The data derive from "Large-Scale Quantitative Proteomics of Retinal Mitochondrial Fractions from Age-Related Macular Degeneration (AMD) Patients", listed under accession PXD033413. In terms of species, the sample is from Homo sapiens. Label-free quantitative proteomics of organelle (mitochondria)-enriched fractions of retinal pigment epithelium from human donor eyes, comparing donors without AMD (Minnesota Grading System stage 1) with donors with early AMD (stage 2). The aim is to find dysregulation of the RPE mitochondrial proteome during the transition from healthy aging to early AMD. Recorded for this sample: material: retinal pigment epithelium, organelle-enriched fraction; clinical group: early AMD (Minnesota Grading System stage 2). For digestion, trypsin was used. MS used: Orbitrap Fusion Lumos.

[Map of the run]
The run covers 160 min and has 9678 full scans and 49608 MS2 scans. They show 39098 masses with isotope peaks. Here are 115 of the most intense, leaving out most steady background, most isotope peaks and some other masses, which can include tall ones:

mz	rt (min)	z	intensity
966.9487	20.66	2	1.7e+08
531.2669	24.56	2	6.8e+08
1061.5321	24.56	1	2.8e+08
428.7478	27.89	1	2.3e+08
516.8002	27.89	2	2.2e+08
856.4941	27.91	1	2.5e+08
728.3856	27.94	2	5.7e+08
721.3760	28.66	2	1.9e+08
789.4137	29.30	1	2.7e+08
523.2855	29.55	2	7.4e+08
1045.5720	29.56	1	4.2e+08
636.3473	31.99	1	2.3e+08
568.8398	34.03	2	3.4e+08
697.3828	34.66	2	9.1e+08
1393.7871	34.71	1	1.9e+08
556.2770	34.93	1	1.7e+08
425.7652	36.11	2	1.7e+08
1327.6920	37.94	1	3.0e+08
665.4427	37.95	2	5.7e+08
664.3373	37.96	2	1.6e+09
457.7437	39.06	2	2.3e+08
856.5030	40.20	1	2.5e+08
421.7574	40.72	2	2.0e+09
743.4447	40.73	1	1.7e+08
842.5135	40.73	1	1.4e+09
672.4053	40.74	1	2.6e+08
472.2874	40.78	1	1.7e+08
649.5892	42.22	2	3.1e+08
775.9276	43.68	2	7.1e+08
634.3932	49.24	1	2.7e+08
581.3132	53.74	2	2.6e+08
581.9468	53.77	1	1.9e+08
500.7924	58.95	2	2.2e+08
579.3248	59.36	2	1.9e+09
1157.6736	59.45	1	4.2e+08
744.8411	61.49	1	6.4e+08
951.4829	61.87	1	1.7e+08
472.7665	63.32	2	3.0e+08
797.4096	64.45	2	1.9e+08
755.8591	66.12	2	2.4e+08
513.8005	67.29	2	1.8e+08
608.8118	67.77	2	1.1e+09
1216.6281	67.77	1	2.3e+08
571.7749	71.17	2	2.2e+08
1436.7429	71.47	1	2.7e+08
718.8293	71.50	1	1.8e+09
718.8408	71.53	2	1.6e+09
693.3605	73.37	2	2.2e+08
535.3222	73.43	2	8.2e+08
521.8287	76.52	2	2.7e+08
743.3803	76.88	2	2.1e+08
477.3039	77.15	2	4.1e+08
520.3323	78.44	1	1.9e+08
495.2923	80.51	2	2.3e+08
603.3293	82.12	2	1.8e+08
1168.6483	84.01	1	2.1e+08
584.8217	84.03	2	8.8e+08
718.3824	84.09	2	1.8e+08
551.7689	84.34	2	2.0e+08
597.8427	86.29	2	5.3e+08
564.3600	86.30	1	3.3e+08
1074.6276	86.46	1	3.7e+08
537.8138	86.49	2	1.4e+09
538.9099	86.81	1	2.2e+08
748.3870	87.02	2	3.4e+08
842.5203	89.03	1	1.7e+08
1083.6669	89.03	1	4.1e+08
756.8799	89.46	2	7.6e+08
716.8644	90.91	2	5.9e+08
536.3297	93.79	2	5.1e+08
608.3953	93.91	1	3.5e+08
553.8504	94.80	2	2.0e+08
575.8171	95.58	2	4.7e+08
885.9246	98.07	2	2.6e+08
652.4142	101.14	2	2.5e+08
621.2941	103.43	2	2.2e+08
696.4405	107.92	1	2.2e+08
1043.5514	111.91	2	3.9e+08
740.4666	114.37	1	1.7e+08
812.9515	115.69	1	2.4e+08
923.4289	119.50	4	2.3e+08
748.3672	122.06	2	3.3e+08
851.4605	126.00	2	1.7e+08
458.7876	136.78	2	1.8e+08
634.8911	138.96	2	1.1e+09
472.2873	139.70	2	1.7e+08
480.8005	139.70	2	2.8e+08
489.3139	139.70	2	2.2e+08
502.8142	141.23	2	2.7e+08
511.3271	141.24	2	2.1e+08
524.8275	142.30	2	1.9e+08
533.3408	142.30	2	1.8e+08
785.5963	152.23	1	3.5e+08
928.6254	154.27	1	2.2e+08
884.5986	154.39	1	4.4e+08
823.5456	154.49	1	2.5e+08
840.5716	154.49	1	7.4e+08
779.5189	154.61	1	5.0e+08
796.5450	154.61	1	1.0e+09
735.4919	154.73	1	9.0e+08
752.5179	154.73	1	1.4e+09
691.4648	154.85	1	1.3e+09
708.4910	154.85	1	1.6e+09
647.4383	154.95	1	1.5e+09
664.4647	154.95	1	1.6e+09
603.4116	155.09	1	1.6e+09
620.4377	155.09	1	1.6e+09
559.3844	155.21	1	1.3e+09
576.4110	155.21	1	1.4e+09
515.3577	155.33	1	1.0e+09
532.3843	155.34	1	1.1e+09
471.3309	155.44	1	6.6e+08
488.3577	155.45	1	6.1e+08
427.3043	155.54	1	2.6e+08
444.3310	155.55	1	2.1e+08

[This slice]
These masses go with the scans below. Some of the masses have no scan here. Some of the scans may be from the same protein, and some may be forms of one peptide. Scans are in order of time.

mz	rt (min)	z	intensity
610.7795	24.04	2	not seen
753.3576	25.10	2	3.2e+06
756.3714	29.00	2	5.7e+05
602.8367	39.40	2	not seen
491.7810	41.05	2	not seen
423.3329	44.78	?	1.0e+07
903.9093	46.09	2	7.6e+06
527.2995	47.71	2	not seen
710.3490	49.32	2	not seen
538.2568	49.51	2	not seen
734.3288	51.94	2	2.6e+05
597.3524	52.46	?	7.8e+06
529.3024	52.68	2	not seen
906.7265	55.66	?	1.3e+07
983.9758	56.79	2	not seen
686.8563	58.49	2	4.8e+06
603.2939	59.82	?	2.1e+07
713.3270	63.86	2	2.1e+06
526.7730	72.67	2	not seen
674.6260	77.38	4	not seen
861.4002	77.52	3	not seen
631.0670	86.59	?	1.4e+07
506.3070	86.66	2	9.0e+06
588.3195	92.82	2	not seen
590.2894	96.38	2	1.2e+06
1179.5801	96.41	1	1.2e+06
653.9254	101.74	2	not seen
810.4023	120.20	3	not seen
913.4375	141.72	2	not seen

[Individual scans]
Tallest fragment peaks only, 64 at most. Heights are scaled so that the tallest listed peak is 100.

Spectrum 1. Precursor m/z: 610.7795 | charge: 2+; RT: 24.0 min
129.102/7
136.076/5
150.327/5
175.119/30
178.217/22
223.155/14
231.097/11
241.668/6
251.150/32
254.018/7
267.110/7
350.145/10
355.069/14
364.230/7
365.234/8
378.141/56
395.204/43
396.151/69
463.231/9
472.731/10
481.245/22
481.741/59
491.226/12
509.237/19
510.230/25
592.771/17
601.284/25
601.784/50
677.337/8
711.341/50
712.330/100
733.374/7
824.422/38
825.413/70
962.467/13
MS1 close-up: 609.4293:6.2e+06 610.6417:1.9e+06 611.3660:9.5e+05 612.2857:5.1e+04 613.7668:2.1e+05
Marked peaks: 136.076 Y immonium, 175.119 y1, 223.155 int HL-CO, 231.097 a2, 251.150 int HL, 267.110 int EH, 378.141 b3-H2O, 395.204 y3, 396.151 b3, 472.731 y8-H2O^2+, 481.245 a4, 481.741 y8^2+, 491.226 b4-H2O, 509.237 b4, 510.230 y4, 601.784 parent-H2O^2+, 711.341 b6, 712.330 y6, 825.413 y7, 962.467 y8
Sequences that fit: {"EEHLTTN[Deamidated]GYR": "confident"}
Protein: Sortilin (SORT1, Q99523)

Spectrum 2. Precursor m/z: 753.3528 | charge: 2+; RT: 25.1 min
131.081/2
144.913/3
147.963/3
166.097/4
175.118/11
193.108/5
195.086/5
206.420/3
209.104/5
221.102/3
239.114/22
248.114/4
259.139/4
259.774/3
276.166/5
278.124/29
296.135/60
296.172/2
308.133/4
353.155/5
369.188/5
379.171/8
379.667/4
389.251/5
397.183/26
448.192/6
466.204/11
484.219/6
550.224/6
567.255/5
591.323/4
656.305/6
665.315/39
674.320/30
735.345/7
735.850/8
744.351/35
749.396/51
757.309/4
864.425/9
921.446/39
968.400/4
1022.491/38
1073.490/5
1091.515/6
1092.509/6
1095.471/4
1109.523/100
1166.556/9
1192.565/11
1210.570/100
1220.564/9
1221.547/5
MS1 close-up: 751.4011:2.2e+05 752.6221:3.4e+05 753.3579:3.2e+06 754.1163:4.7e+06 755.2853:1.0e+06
Marked peaks: 131.081 a2, 175.118 y1, 209.104 int AH, 221.102 int HT-H2O, 239.114 int HT, 259.139 y2-NH3, 276.166 y2, 278.124 b3-H2O, 296.135 b3, 369.188 a4, 379.171 b4-H2O, 389.251 y3, 397.183 b4, 466.204 b5-H2O, 484.219 b5, 550.224 b12-H2O^2+, 567.255 b6-H2O, 591.323 y5, 665.315 y13-H2O^2+, 674.320 y13^2+, 744.351 parent-H2O^2+, 749.396 y7, 757.309 b8, 864.425 y8, 921.446 y9, 968.400 b11-H2O, 1022.491 y10, 1091.515 y11-H2O, 1092.509 y11-H2O M+1, 1109.523 y11, 1192.565 y12-H2O, 1210.570 y12
Sequences that fit: {"SAHTSTGDGTAMITR": "confident"}
Protein: Succinate dehydrogenase [ubiquinone] flavoprotein subunit, mitochondrial (SDHA, P31040)

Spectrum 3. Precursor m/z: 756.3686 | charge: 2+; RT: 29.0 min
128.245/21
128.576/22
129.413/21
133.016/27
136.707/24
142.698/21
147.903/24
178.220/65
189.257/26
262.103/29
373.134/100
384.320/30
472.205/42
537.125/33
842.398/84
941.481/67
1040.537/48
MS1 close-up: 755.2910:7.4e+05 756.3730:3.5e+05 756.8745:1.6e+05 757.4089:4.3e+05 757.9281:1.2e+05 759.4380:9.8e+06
Marked peaks: 373.134 b3, 472.205 b4, 842.398 y7, 941.481 y8, 1040.537 y9
Sequences that fit: {"DEQVVVSHDENLK": "probable"}
Protein: Lysophospholipase D GDPD1 (GDPD1, Q8N9F7)

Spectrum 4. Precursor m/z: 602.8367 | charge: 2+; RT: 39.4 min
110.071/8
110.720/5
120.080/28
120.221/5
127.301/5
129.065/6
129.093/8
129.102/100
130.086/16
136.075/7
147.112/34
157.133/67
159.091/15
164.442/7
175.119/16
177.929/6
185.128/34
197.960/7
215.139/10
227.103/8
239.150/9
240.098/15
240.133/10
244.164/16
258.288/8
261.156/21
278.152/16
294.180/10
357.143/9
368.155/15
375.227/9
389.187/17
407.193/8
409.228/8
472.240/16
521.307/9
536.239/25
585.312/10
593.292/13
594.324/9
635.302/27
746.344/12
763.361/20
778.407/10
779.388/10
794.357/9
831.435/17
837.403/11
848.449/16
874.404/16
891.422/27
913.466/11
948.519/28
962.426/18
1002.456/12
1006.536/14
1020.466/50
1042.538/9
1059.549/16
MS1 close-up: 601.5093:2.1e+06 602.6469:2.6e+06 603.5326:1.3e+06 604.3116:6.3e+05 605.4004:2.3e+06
Marked peaks: 120.080 F immonium, 129.102 y1-H2O, 130.086 y1-NH3, 147.112 y1, 239.150 b2-H2O, 240.133 b2-NH3, 261.156 y2, 521.307 y4, 594.324 parent-NH3^2+, 778.407 y6, 831.435 b7, 948.519 y8, 1059.549 y9-NH3
Sequences that fit: {"KQGLEQFINK": "confident"}
Protein: Sorting nexin-3 (SNX3, O60493)
Probably co-isolated: ALEQQVEEMK, charge 2, m/z 602.80; its peaks: 185.128 b2, 278.152 y2, 407.193 y3, 536.239 y4, 635.302 y5, 763.361 y6, 891.422 y7, 1020.466 y8

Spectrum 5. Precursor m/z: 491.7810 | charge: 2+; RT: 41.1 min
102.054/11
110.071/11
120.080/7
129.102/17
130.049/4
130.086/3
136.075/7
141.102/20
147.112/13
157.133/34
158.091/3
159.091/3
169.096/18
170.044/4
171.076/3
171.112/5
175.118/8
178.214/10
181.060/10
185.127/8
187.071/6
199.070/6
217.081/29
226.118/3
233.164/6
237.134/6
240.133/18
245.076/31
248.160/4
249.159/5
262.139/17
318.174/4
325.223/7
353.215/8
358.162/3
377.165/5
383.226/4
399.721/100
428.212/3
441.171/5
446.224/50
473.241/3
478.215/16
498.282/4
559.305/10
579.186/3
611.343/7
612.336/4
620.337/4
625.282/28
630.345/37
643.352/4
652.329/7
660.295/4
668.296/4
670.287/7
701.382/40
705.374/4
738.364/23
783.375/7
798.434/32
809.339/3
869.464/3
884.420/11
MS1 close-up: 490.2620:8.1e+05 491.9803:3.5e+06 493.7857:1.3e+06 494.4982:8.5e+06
Marked peaks: 129.102 y1-H2O, 130.086 y1-NH3, 141.102 int PA-CO, 147.112 y1, 157.133 a2, 169.096 int PA, 185.127 b2, 240.133 int PAA, 262.139 y2, 325.223 a4, 353.215 b4, 399.721 y8^2+, 428.212 y4-H2O, 446.224 y4, 559.305 y5, 612.336 y6-H2O, 630.345 y6, 701.382 y7, 798.434 y8
Sequences that fit: {"AIPAALPSDK": "confident"}
Protein: Sterol 26-hydroxylase, mitochondrial (CYP27A1, Q02318)

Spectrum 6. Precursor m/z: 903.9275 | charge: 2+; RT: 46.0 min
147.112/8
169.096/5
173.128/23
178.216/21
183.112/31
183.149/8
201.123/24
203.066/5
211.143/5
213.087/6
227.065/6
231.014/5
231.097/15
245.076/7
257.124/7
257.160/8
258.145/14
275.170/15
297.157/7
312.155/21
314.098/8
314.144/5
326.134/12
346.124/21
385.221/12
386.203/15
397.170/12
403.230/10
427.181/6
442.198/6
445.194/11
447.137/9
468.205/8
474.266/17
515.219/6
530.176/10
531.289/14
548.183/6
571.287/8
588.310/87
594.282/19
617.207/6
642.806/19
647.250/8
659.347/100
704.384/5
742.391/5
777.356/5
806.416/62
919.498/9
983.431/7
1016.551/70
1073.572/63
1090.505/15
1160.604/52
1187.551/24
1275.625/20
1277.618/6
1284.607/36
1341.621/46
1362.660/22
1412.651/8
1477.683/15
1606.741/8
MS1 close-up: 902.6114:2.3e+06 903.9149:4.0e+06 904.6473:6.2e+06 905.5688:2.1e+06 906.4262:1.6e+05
Marked peaks: 147.112 y1, 173.128 a2, 183.112 b2-H2O, 183.149 int PL-CO, 201.123 b2, 203.066 int DS, 211.143 int PL, 213.087 int TE-H2O, 227.065 int ED-H2O, 231.097 int TE, 245.076 int ED, 257.124 int QQ, 257.160 y2-H2O, 258.145 y2-NH3, 275.170 y2, 312.155 b3-H2O, 314.144 int GGAQ, 346.124 int TED, 385.221 y3-H2O, 386.203 y3-NH3, 403.230 y3, 427.181 b4-H2O, 445.194 b4, 447.137 int EDSD, 474.266 y4, 531.289 y5, 571.287 y6-NH3, 588.310 y6, 647.250 b6, 659.347 y7, 806.416 y8, 919.498 y9, 983.431 b10-H2O, 1016.551 y10, 1073.572 y11, 1160.604 y12, 1275.625 y13, 1362.660 y14, 1477.683 y15, 1606.741 y16
Sequences that fit: {"VTEDSDSGPLFAGGAQQK": "confident"}
Protein: Retinal-specific phospholipid-transporting ATPase ABCA4 (ABCA4, P78363)

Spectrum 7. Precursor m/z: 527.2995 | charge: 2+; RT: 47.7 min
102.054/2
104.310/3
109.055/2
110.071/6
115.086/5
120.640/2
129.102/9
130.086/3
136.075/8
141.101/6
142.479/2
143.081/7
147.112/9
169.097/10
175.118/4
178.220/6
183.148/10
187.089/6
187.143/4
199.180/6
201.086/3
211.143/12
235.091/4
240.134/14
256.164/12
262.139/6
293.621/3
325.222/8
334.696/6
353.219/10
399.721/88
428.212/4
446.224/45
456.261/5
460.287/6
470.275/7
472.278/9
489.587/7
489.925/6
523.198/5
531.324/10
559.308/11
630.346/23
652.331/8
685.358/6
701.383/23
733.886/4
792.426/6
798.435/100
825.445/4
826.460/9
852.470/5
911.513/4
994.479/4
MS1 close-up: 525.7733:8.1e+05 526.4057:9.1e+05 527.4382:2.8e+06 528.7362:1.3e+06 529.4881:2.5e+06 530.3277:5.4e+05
Relative to scan 5, the neutral mass is about 71.04 Da heavier. Shared peaks include that scan's y1, y2, y4, y5, y6, y7, y8 and y8^2+. Shifted by that mass: that scan's b2 to 256.164 (b3 here).
Marked peaks: 115.086 a2, 129.102 y1-H2O, 130.086 y1-NH3, 141.101 int PA-CO, 143.081 b2, 147.112 y1, 169.097 int PA, 183.148 int IP-CO, 211.143 int IP, 240.134 int PAA, 256.164 b3, 262.139 y2, 325.222 a4, 353.219 b4, 399.721 y8^2+, 428.212 y4-H2O, 446.224 y4, 456.261 y9^2+, 559.308 y5, 630.346 y6, 701.383 y7, 798.435 y8, 911.513 y9
Sequences that fit: {"AAIPAALPSDK": "confident"}
Protein: Sterol 26-hydroxylase, mitochondrial (CYP27A1, Q02318)

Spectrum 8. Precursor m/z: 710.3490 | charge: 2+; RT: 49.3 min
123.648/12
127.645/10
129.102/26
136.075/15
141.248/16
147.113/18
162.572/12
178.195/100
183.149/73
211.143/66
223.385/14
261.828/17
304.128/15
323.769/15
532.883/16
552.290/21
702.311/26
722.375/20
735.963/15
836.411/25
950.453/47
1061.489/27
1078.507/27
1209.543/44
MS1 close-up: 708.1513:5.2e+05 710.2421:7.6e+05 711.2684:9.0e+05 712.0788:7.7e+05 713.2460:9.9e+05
Marked peaks: 129.102 y1-H2O, 147.113 y1, 183.149 a2, 211.143 b2, 722.375 y6, 836.411 y8, 950.453 y9, 1061.489 y10-NH3, 1078.507 y10, 1209.543 y11
Sequences that fit: {"PLMQNGGPETFTK": "confident"}
Protein: Retinal-specific phospholipid-transporting ATPase ABCA4 (ABCA4, P78363)

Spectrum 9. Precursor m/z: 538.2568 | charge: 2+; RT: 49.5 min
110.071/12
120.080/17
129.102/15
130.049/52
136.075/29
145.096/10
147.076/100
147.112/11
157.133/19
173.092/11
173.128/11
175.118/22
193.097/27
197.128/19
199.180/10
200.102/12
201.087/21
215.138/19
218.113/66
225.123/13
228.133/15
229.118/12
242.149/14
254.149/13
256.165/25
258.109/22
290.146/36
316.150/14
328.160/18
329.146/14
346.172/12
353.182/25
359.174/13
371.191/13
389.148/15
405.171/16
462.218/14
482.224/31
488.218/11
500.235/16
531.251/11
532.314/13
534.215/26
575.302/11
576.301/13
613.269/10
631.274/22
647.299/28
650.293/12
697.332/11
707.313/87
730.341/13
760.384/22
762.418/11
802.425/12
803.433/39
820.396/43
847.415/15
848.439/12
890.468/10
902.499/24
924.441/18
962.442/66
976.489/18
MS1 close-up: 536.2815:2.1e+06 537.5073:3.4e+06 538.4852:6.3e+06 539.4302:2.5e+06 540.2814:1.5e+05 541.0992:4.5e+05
Marked peaks: 130.049 y1-NH3, 147.076 y1, 200.102 y2-H2O, 201.087 y2-NH3, 215.138 a2, 218.113 y2, 225.123 b2-H2O, 328.160 y3-H2O, 329.146 y3-NH3, 346.172 y3, 353.182 b3-H2O, 359.174 int MVQ, 371.191 b3, 389.148 int QEM, 482.224 b4-H2O, 488.218 int QEMV, 500.235 b4, 613.269 b5-H2O, 631.274 b5, 730.341 b6
Sequences that fit: {"ELQEMVQAQ": "confident"}
Protein: Retinaldehyde-binding protein 1 (RLBP1, P12271)

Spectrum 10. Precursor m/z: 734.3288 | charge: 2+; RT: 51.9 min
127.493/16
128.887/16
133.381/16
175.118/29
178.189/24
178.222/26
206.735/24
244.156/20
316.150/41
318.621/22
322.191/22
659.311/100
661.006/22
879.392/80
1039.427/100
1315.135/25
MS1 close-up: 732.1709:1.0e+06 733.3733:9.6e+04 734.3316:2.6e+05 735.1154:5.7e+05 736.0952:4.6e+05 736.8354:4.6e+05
Marked peaks: 175.118 y1, 316.150 b3, 659.311 y7, 879.392 y9, 1039.427 y10
Sequences that fit: {"SDLLC[Carbamidomethyl]GYPEGGGSR": "probable"}
Protein: Retinal-specific phospholipid-transporting ATPase ABCA4 (ABCA4, P78363)

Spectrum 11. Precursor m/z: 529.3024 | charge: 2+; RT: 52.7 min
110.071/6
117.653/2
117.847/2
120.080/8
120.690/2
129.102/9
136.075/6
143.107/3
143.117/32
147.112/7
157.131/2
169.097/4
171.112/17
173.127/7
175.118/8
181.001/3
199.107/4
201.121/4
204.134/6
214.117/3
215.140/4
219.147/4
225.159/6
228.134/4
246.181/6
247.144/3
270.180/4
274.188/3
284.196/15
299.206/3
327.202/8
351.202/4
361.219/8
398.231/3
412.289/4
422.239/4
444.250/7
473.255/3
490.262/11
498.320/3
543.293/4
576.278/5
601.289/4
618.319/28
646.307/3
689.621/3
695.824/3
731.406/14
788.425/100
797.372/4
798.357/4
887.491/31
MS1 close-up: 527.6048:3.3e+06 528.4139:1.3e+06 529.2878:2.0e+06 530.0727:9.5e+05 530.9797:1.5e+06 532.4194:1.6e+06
Marked peaks: 143.117 a2, 171.112 b2, 175.118 y1, 270.180 b3, 274.188 y2, 299.206 a4, 327.202 b4, 361.219 y3, 444.250 y8^2+, 490.262 y4, 601.289 y5-NH3, 618.319 y5, 731.406 y6, 788.425 y7, 887.491 y8
Sequences that fit: {"GLVGLQESVR": "confident"}
Protein: ER membrane protein complex subunit 1 (EMC1, Q8N766)

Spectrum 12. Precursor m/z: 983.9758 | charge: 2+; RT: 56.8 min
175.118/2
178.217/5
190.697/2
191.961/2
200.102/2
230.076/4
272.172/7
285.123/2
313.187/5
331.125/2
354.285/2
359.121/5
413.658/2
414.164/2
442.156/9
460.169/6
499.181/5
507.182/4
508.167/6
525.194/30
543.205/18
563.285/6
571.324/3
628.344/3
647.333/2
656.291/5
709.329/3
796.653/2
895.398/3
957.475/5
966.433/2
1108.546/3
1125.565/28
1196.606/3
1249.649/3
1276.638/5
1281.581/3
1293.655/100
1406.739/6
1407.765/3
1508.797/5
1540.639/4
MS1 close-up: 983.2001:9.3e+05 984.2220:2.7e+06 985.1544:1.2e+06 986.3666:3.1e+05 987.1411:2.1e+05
Marked peaks: 175.118 y1, 230.076 int DN, 272.172 y2, 331.125 a3, 359.121 b3, 442.156 b4-H2O, 460.169 b4, 543.205 b5-H2O, 563.285 y11^2+, 571.324 y5, 628.344 y6, 647.333 y13^2+, 656.291 b6-H2O, 957.475 y9, 1108.546 y11-NH3, 1125.565 y11, 1196.606 y12, 1276.638 y13-NH3, 1293.655 y13, 1406.739 y14
Sequences that fit: {"[Acetyl]-SDNTTLPAPASNQGPTTPR": "confident"}
Protein: Retinal cone rhodopsin-sensitive cGMP 3',5'-cyclic phosphodiesterase subunit gamma (PDE6H, Q13956)

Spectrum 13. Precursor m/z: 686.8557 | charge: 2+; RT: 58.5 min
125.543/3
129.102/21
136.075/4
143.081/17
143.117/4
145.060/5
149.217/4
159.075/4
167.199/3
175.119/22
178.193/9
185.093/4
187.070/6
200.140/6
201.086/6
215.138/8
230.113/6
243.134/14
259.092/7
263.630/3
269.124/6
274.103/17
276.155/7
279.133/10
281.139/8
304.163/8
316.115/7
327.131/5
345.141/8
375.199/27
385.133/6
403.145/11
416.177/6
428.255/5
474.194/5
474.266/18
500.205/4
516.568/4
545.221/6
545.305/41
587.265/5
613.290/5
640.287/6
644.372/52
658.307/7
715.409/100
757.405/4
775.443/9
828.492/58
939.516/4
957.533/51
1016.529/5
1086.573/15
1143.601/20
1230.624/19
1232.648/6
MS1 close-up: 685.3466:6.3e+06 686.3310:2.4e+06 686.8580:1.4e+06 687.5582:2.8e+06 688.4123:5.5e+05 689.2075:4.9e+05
Marked peaks: 143.081 b2, 145.060 int SG, 159.075 int AS, 175.119 y1, 187.070 int GE, 201.086 int AE, 215.138 int EL-CO, 230.113 b3, 243.134 int EL, 259.092 int EE, 269.124 b4-H2O, 274.103 int SGE, 304.163 y2, 316.115 int GEE, 345.141 int ASGE, 375.199 y3, 403.145 int SGEE, 416.177 b5, 474.266 y4, 545.221 b6, 545.305 y5, 640.287 b7-H2O, 644.372 y6, 658.307 b7, 715.409 y7, 828.492 y8, 939.516 y9-H2O, 957.533 y9, 1086.573 y10, 1143.601 y11, 1230.624 y12
Sequences that fit: {"AASGEELAVAVAER": "confident"}
Protein: Retinaldehyde-binding protein 1 (RLBP1, P12271)

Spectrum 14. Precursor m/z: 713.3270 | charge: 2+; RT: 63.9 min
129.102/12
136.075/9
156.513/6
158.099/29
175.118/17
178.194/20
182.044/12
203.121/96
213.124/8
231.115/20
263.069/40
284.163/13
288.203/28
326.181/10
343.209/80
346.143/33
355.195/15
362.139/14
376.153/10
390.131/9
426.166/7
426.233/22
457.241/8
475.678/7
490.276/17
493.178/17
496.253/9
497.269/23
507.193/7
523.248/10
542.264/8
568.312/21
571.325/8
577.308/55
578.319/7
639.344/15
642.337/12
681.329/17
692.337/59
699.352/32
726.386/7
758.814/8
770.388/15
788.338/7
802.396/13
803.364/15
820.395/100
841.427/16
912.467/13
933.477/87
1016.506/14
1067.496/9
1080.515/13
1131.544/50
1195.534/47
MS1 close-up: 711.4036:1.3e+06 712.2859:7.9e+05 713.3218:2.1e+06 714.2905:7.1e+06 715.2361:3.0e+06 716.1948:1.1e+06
Marked peaks: 175.118 y1, 203.121 a2, 231.115 b2, 263.069 int DM[Oxidation], 326.181 y3-NH3, 343.209 y3, 346.143 b3, 362.139 int VDM[Oxidation], 376.153 int DM[Oxidation]L, 490.276 y4, 493.178 b4, 542.264 b5-CH4SO, 577.308 y5, 681.329 parent-CH4SO^2+, 692.337 y6, 803.364 y7-NH3, 820.395 y7, 933.477 y8, 1080.515 y9, 1131.544 y10-CH4SO, 1195.534 y10
Sequences that fit: {"MVDM[Oxidation]LQDSFPAR": "confident"}
Protein: Retinaldehyde-binding protein 1 (RLBP1, P12271)

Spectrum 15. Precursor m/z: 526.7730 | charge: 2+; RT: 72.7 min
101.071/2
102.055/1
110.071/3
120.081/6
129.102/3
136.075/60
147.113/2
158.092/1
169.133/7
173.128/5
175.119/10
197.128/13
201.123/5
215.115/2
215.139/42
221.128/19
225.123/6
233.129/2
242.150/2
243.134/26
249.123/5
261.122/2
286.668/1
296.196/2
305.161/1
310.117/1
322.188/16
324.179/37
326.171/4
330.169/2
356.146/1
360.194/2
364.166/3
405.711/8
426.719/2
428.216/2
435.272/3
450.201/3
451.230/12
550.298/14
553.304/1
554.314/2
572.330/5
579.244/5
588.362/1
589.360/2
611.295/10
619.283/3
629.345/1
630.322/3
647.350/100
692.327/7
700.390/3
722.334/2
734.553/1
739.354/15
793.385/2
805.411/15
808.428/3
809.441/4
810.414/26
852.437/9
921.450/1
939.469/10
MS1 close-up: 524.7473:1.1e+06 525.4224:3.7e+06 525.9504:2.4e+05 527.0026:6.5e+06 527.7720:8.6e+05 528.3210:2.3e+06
Marked peaks: 102.055 a1, 120.081 F immonium, 136.075 Y immonium, 158.092 y1-NH3, 169.133 int PV-CO, 175.119 y1, 197.128 int PV, 215.139 a2, 225.123 b2-H2O, 233.129 int YP-CO, 243.134 b2, 261.122 int YP, 305.161 y2-NH3, 322.188 y2, 324.179 y5^2+, 326.171 int PVE, 360.194 int YPV, 405.711 y6^2+, 451.230 y3, 550.298 y4, 629.345 y5-H2O, 630.322 y5-NH3, 647.350 y5, 793.385 y6-NH3, 810.414 y6
Sequences that fit: {"ELYPVEFR": "confident"}
Protein: Sigma intracellular receptor 2 (TMEM97, Q5BJF2)
Probably co-isolated: LSIQC[Carbamidomethyl]YLR, charge 2, m/z 526.78; its peaks: 201.123 b2, 611.295 y4, 739.354 y5, 852.437 y6, 939.469 y7

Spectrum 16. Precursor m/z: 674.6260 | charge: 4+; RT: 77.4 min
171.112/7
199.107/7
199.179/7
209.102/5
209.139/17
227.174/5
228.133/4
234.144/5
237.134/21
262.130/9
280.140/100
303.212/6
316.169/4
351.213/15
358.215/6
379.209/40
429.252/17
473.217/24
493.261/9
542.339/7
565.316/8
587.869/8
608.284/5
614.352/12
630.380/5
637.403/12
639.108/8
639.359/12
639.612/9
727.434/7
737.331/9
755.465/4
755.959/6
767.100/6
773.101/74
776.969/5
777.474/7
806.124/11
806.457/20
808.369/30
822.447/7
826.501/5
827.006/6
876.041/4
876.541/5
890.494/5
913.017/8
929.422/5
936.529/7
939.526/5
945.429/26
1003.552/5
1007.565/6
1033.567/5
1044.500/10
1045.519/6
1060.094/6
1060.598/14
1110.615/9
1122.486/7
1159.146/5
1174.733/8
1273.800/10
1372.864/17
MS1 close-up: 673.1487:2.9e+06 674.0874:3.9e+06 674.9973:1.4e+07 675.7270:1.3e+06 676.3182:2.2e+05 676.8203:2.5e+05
Marked peaks: 171.112 int GL, 199.107 int PT, 209.102 int AH, 209.139 int HV-CO, 228.133 int QV, 234.144 y2, 237.134 int HV, 262.130 b3-H2O, 280.140 b3, 351.213 a4, 379.209 b4, 473.217 y9^2+, 493.261 y5, 608.284 y6, 639.108 y24^4+, 639.359 y24^4+ M+1, 639.612 y24^4+ M+2, 727.434 b14^2+, 737.331 y7, 773.101 y22^3+, 776.969 b15^2+, 777.474 b15^2+ M+1, 806.124 y23^3+, 806.457 y23^3+ M+1, 808.369 y8, 826.501 b16^2+, 827.006 b16^2+ M+1, 876.041 b17^2+, 876.541 b17^2+ M+1, 939.526 y18^2+, 945.429 y9, 1003.552 y19^2+, 1044.500 y10, 1060.094 y20^2+, 1060.598 y20^2+ M+1, 1110.615 y21^2+, 1159.146 y22^2+
Sequences that fit: {"AAHVPTLQVLRPGLVVVHAEDGTTSK": "confident"}
Protein: ATP synthase F(1) complex subunit delta, mitochondrial (ATP5F1D, P30049)

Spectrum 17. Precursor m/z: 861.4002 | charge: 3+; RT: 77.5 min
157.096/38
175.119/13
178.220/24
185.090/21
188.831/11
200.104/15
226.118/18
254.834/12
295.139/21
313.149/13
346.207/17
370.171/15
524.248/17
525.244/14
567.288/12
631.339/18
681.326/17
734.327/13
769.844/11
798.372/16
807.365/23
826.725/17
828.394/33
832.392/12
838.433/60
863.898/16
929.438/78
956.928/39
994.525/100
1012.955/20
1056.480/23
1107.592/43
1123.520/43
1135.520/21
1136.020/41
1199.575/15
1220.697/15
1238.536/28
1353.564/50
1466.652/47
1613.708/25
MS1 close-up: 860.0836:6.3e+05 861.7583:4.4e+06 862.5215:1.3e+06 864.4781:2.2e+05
Marked peaks: 157.096 a2, 175.119 y1, 185.090 b2, 226.118 int PQ, 295.139 b3-H2O, 313.149 b3, 370.171 b4, 524.248 b6-H2O, 525.244 y8-NH3^2+, 567.288 y4, 681.326 y5, 798.372 y13-H2O^2+, 807.365 y13^2+, 828.394 y6, 863.898 y14^2+, 929.438 y7, 956.928 y16^2+, 1056.480 y18^2+, 1123.520 y9, 1135.520 y20^2+, 1136.020 y20^2+ M+1, 1199.575 y21^2+, 1238.536 y10, 1353.564 y11, 1466.652 y12, 1613.708 y13
Sequences that fit: {"SPQGTAQGELFLDDGHTFNYQTR": "confident"}
Protein: Neutral alpha-glucosidase AB (GANAB, Q14697)

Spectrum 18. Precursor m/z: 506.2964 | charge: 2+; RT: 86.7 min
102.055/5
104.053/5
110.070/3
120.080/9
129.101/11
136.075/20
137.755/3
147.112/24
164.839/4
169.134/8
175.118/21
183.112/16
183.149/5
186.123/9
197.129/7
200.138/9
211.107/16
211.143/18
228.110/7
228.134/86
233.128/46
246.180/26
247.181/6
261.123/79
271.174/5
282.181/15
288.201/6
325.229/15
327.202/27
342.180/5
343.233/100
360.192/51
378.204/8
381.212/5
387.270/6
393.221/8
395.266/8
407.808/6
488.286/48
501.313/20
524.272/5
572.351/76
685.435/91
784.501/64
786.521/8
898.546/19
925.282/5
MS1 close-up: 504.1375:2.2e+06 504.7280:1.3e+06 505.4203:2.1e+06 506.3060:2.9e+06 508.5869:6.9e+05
Marked peaks: no ion series assigned
Sequences that fit: unidentified

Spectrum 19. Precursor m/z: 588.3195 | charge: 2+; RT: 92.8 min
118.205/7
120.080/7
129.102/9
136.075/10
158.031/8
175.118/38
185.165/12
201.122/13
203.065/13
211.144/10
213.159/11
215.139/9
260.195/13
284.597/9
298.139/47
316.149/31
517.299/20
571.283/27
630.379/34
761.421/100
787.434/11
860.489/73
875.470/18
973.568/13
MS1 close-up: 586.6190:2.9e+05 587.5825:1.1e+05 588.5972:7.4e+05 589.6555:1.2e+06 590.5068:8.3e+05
Marked peaks: 129.102 y1-H2O, 185.165 int IV-CO, 201.122 int SI, 203.065 b2, 213.159 int IV, 260.195 y2, 298.139 b3-H2O, 316.149 b3, 517.299 y4, 630.379 y5, 761.421 y6, 860.489 y7, 973.568 y8
Sequences that fit: {"DSIVMLEQLK": "confident"}
Protein: Protein Aster-C (GRAMD1C, Q8IYS0)

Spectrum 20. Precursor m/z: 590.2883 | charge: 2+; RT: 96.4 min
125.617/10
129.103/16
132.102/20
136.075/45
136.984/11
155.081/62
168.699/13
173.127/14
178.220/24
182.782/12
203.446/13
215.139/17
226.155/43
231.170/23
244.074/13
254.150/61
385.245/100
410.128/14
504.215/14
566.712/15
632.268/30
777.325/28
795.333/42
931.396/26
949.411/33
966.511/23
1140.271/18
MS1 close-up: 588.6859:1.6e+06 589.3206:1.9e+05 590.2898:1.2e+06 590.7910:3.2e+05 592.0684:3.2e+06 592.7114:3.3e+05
Marked peaks: 132.102 y1, 136.075 Y immonium, 155.081 int PG, 215.139 int TI, 231.170 y2, 244.074 b2-H2O, 254.150 int PGV, 385.245 y4, 504.215 b4, 632.268 b6, 777.325 b7-H2O, 795.333 b7, 931.396 b9-H2O, 949.411 b9
Sequences that fit: {"C[Carbamidomethyl]TIEAGYPGVL": "confident"}
Protein: Retinaldehyde-binding protein 1 (RLBP1, P12271)

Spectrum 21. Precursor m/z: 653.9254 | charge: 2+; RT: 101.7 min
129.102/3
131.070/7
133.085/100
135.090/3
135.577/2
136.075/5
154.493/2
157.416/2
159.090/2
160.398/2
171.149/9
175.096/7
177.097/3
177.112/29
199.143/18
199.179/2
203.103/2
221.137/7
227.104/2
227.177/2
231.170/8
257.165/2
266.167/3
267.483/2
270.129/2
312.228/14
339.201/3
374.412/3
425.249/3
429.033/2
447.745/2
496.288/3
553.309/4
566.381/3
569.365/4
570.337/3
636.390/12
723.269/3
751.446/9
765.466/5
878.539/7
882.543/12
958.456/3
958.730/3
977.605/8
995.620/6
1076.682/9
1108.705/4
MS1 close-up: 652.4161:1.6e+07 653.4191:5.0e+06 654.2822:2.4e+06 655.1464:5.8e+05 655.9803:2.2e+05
Marked peaks: 171.149 a2, 199.143 b2, 231.170 y2, 312.228 b3, 339.201 int PAAV, 569.365 y6, 882.543 y10, 977.605 b11, 995.620 y11, 1076.682 b12, 1108.705 y12
Sequences that fit: {"VVIIGAGKPAAVVL": "probable"}
Protein: Neutral alpha-glucosidase AB (GANAB, Q14697)

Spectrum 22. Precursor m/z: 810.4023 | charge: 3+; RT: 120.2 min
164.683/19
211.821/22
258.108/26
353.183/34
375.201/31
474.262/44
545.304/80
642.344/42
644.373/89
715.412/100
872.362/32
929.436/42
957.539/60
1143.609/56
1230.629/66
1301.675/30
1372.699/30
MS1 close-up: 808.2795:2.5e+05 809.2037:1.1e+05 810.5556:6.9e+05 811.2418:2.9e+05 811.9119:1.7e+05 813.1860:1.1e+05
Relative to scan 13, the neutral mass is about 1056.49 Da heavier. The peaks in common include that scan's y3, y4, y5, y6, y7, y9, y11 and y12.
Marked peaks: 258.108 int QE, 353.183 b3-H2O, 375.201 y3, 474.262 y4, 545.304 y5, 642.344 y13-H2O^2+, 644.373 y6, 715.412 y7, 929.436 b8, 957.539 y9, 1143.609 y11, 1230.629 y12, 1301.675 y13, 1372.699 y14
Sequences that fit: {"ELQEMVQAQAASGEELAVAVAER": "confident"}
Protein: Retinaldehyde-binding protein 1 (RLBP1, P12271)

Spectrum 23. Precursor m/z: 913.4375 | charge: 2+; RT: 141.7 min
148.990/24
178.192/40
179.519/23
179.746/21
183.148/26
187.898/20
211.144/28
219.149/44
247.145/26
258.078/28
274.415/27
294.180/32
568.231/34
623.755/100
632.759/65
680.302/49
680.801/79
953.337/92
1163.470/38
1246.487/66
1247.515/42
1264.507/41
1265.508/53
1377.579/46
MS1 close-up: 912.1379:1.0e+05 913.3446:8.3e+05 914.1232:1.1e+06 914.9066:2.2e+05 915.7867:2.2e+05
Marked peaks: 183.148 int PI-CO, 211.144 int PI, 219.149 int FV-CO, 247.145 int FV, 623.755 b11-H2O^2+, 632.759 b11^2+, 680.302 b12-H2O^2+, 680.801 b12-NH3^2+, 953.337 b8, 1163.470 b10, 1246.487 b11-H2O, 1247.515 b11-NH3, 1264.507 b11, 1265.508 b11 M+1, 1377.579 b12
Sequences that fit: {"SSEC[Carbamidomethyl]MKDDPITLFVAL": "likely"}
Protein: Neutral alpha-glucosidase AB (GANAB, Q14697), if the peptide is right

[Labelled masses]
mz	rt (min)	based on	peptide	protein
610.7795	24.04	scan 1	EEHLTTN[Deamidated]GYR	SORT1
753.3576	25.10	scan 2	SAHTSTGDGTAMITR	SDHA
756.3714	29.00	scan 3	DEQVVVSHDENLK	GDPD1
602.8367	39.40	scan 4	KQGLEQFINK	SNX3
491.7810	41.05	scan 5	AIPAALPSDK	CYP27A1
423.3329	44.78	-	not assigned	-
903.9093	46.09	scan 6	VTEDSDSGPLFAGGAQQK	ABCA4
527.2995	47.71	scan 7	AAIPAALPSDK	CYP27A1
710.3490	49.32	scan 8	PLMQNGGPETFTK	ABCA4
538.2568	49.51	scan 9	ELQEMVQAQ	RLBP1
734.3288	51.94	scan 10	SDLLC[Carbamidomethyl]GYPEGGGSR	ABCA4
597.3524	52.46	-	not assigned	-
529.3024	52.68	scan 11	GLVGLQESVR	EMC1
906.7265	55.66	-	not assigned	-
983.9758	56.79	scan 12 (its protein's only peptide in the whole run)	[Acetyl]-SDNTTLPAPASNQGPTTPR	PDE6H (rests on one peptide)
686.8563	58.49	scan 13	AASGEELAVAVAER	RLBP1
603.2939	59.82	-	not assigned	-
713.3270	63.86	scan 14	MVDM[Oxidation]LQDSFPAR	RLBP1
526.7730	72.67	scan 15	ELYPVEFR	TMEM97
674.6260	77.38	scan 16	AAHVPTLQVLRPGLVVVHAEDGTTSK	ATP5F1D
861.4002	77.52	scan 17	SPQGTAQGELFLDDGHTFNYQTR	GANAB
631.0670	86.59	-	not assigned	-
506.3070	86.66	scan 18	not assigned	-
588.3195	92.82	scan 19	DSIVMLEQLK	GRAMD1C
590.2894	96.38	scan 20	C[Carbamidomethyl]TIEAGYPGVL	RLBP1
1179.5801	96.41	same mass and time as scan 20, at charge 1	C[Carbamidomethyl]TIEAGYPGVL	RLBP1
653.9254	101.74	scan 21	VVIIGAGKPAAVVL	GANAB
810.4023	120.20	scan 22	ELQEMVQAQAASGEELAVAVAER	RLBP1
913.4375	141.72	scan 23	SSEC[Carbamidomethyl]MKDDPITLFVAL (uncertain)	GANAB, if the peptide is right

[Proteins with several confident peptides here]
- Scans 5 and 7: 2 peptides of Sterol 26-hydroxylase, mitochondrial (CYP27A1, Q02318). These scans cover residues 29-39 of its 531 residues.
- Scans 6, 8 and 10: 3 peptides of Retinal-specific phospholipid-transporting ATPase ABCA4 (ABCA4, P78363). These scans cover residues 302-314, 320-333 and 1276-1293 of its 2273 residues.
- Scans 9, 13, 14, 20 and 22: 5 peptides of Retinaldehyde-binding protein 1 (RLBP1, P12271). These scans cover residues 65-87, 138-148 and 223-234 of its 317 residues.
- Scans 17 and 21: 2 peptides of Neutral alpha-glucosidase AB (GANAB, Q14697). These scans cover residues 835-857 and 892-905 of its 944 residues. Scan 23 may belong here too.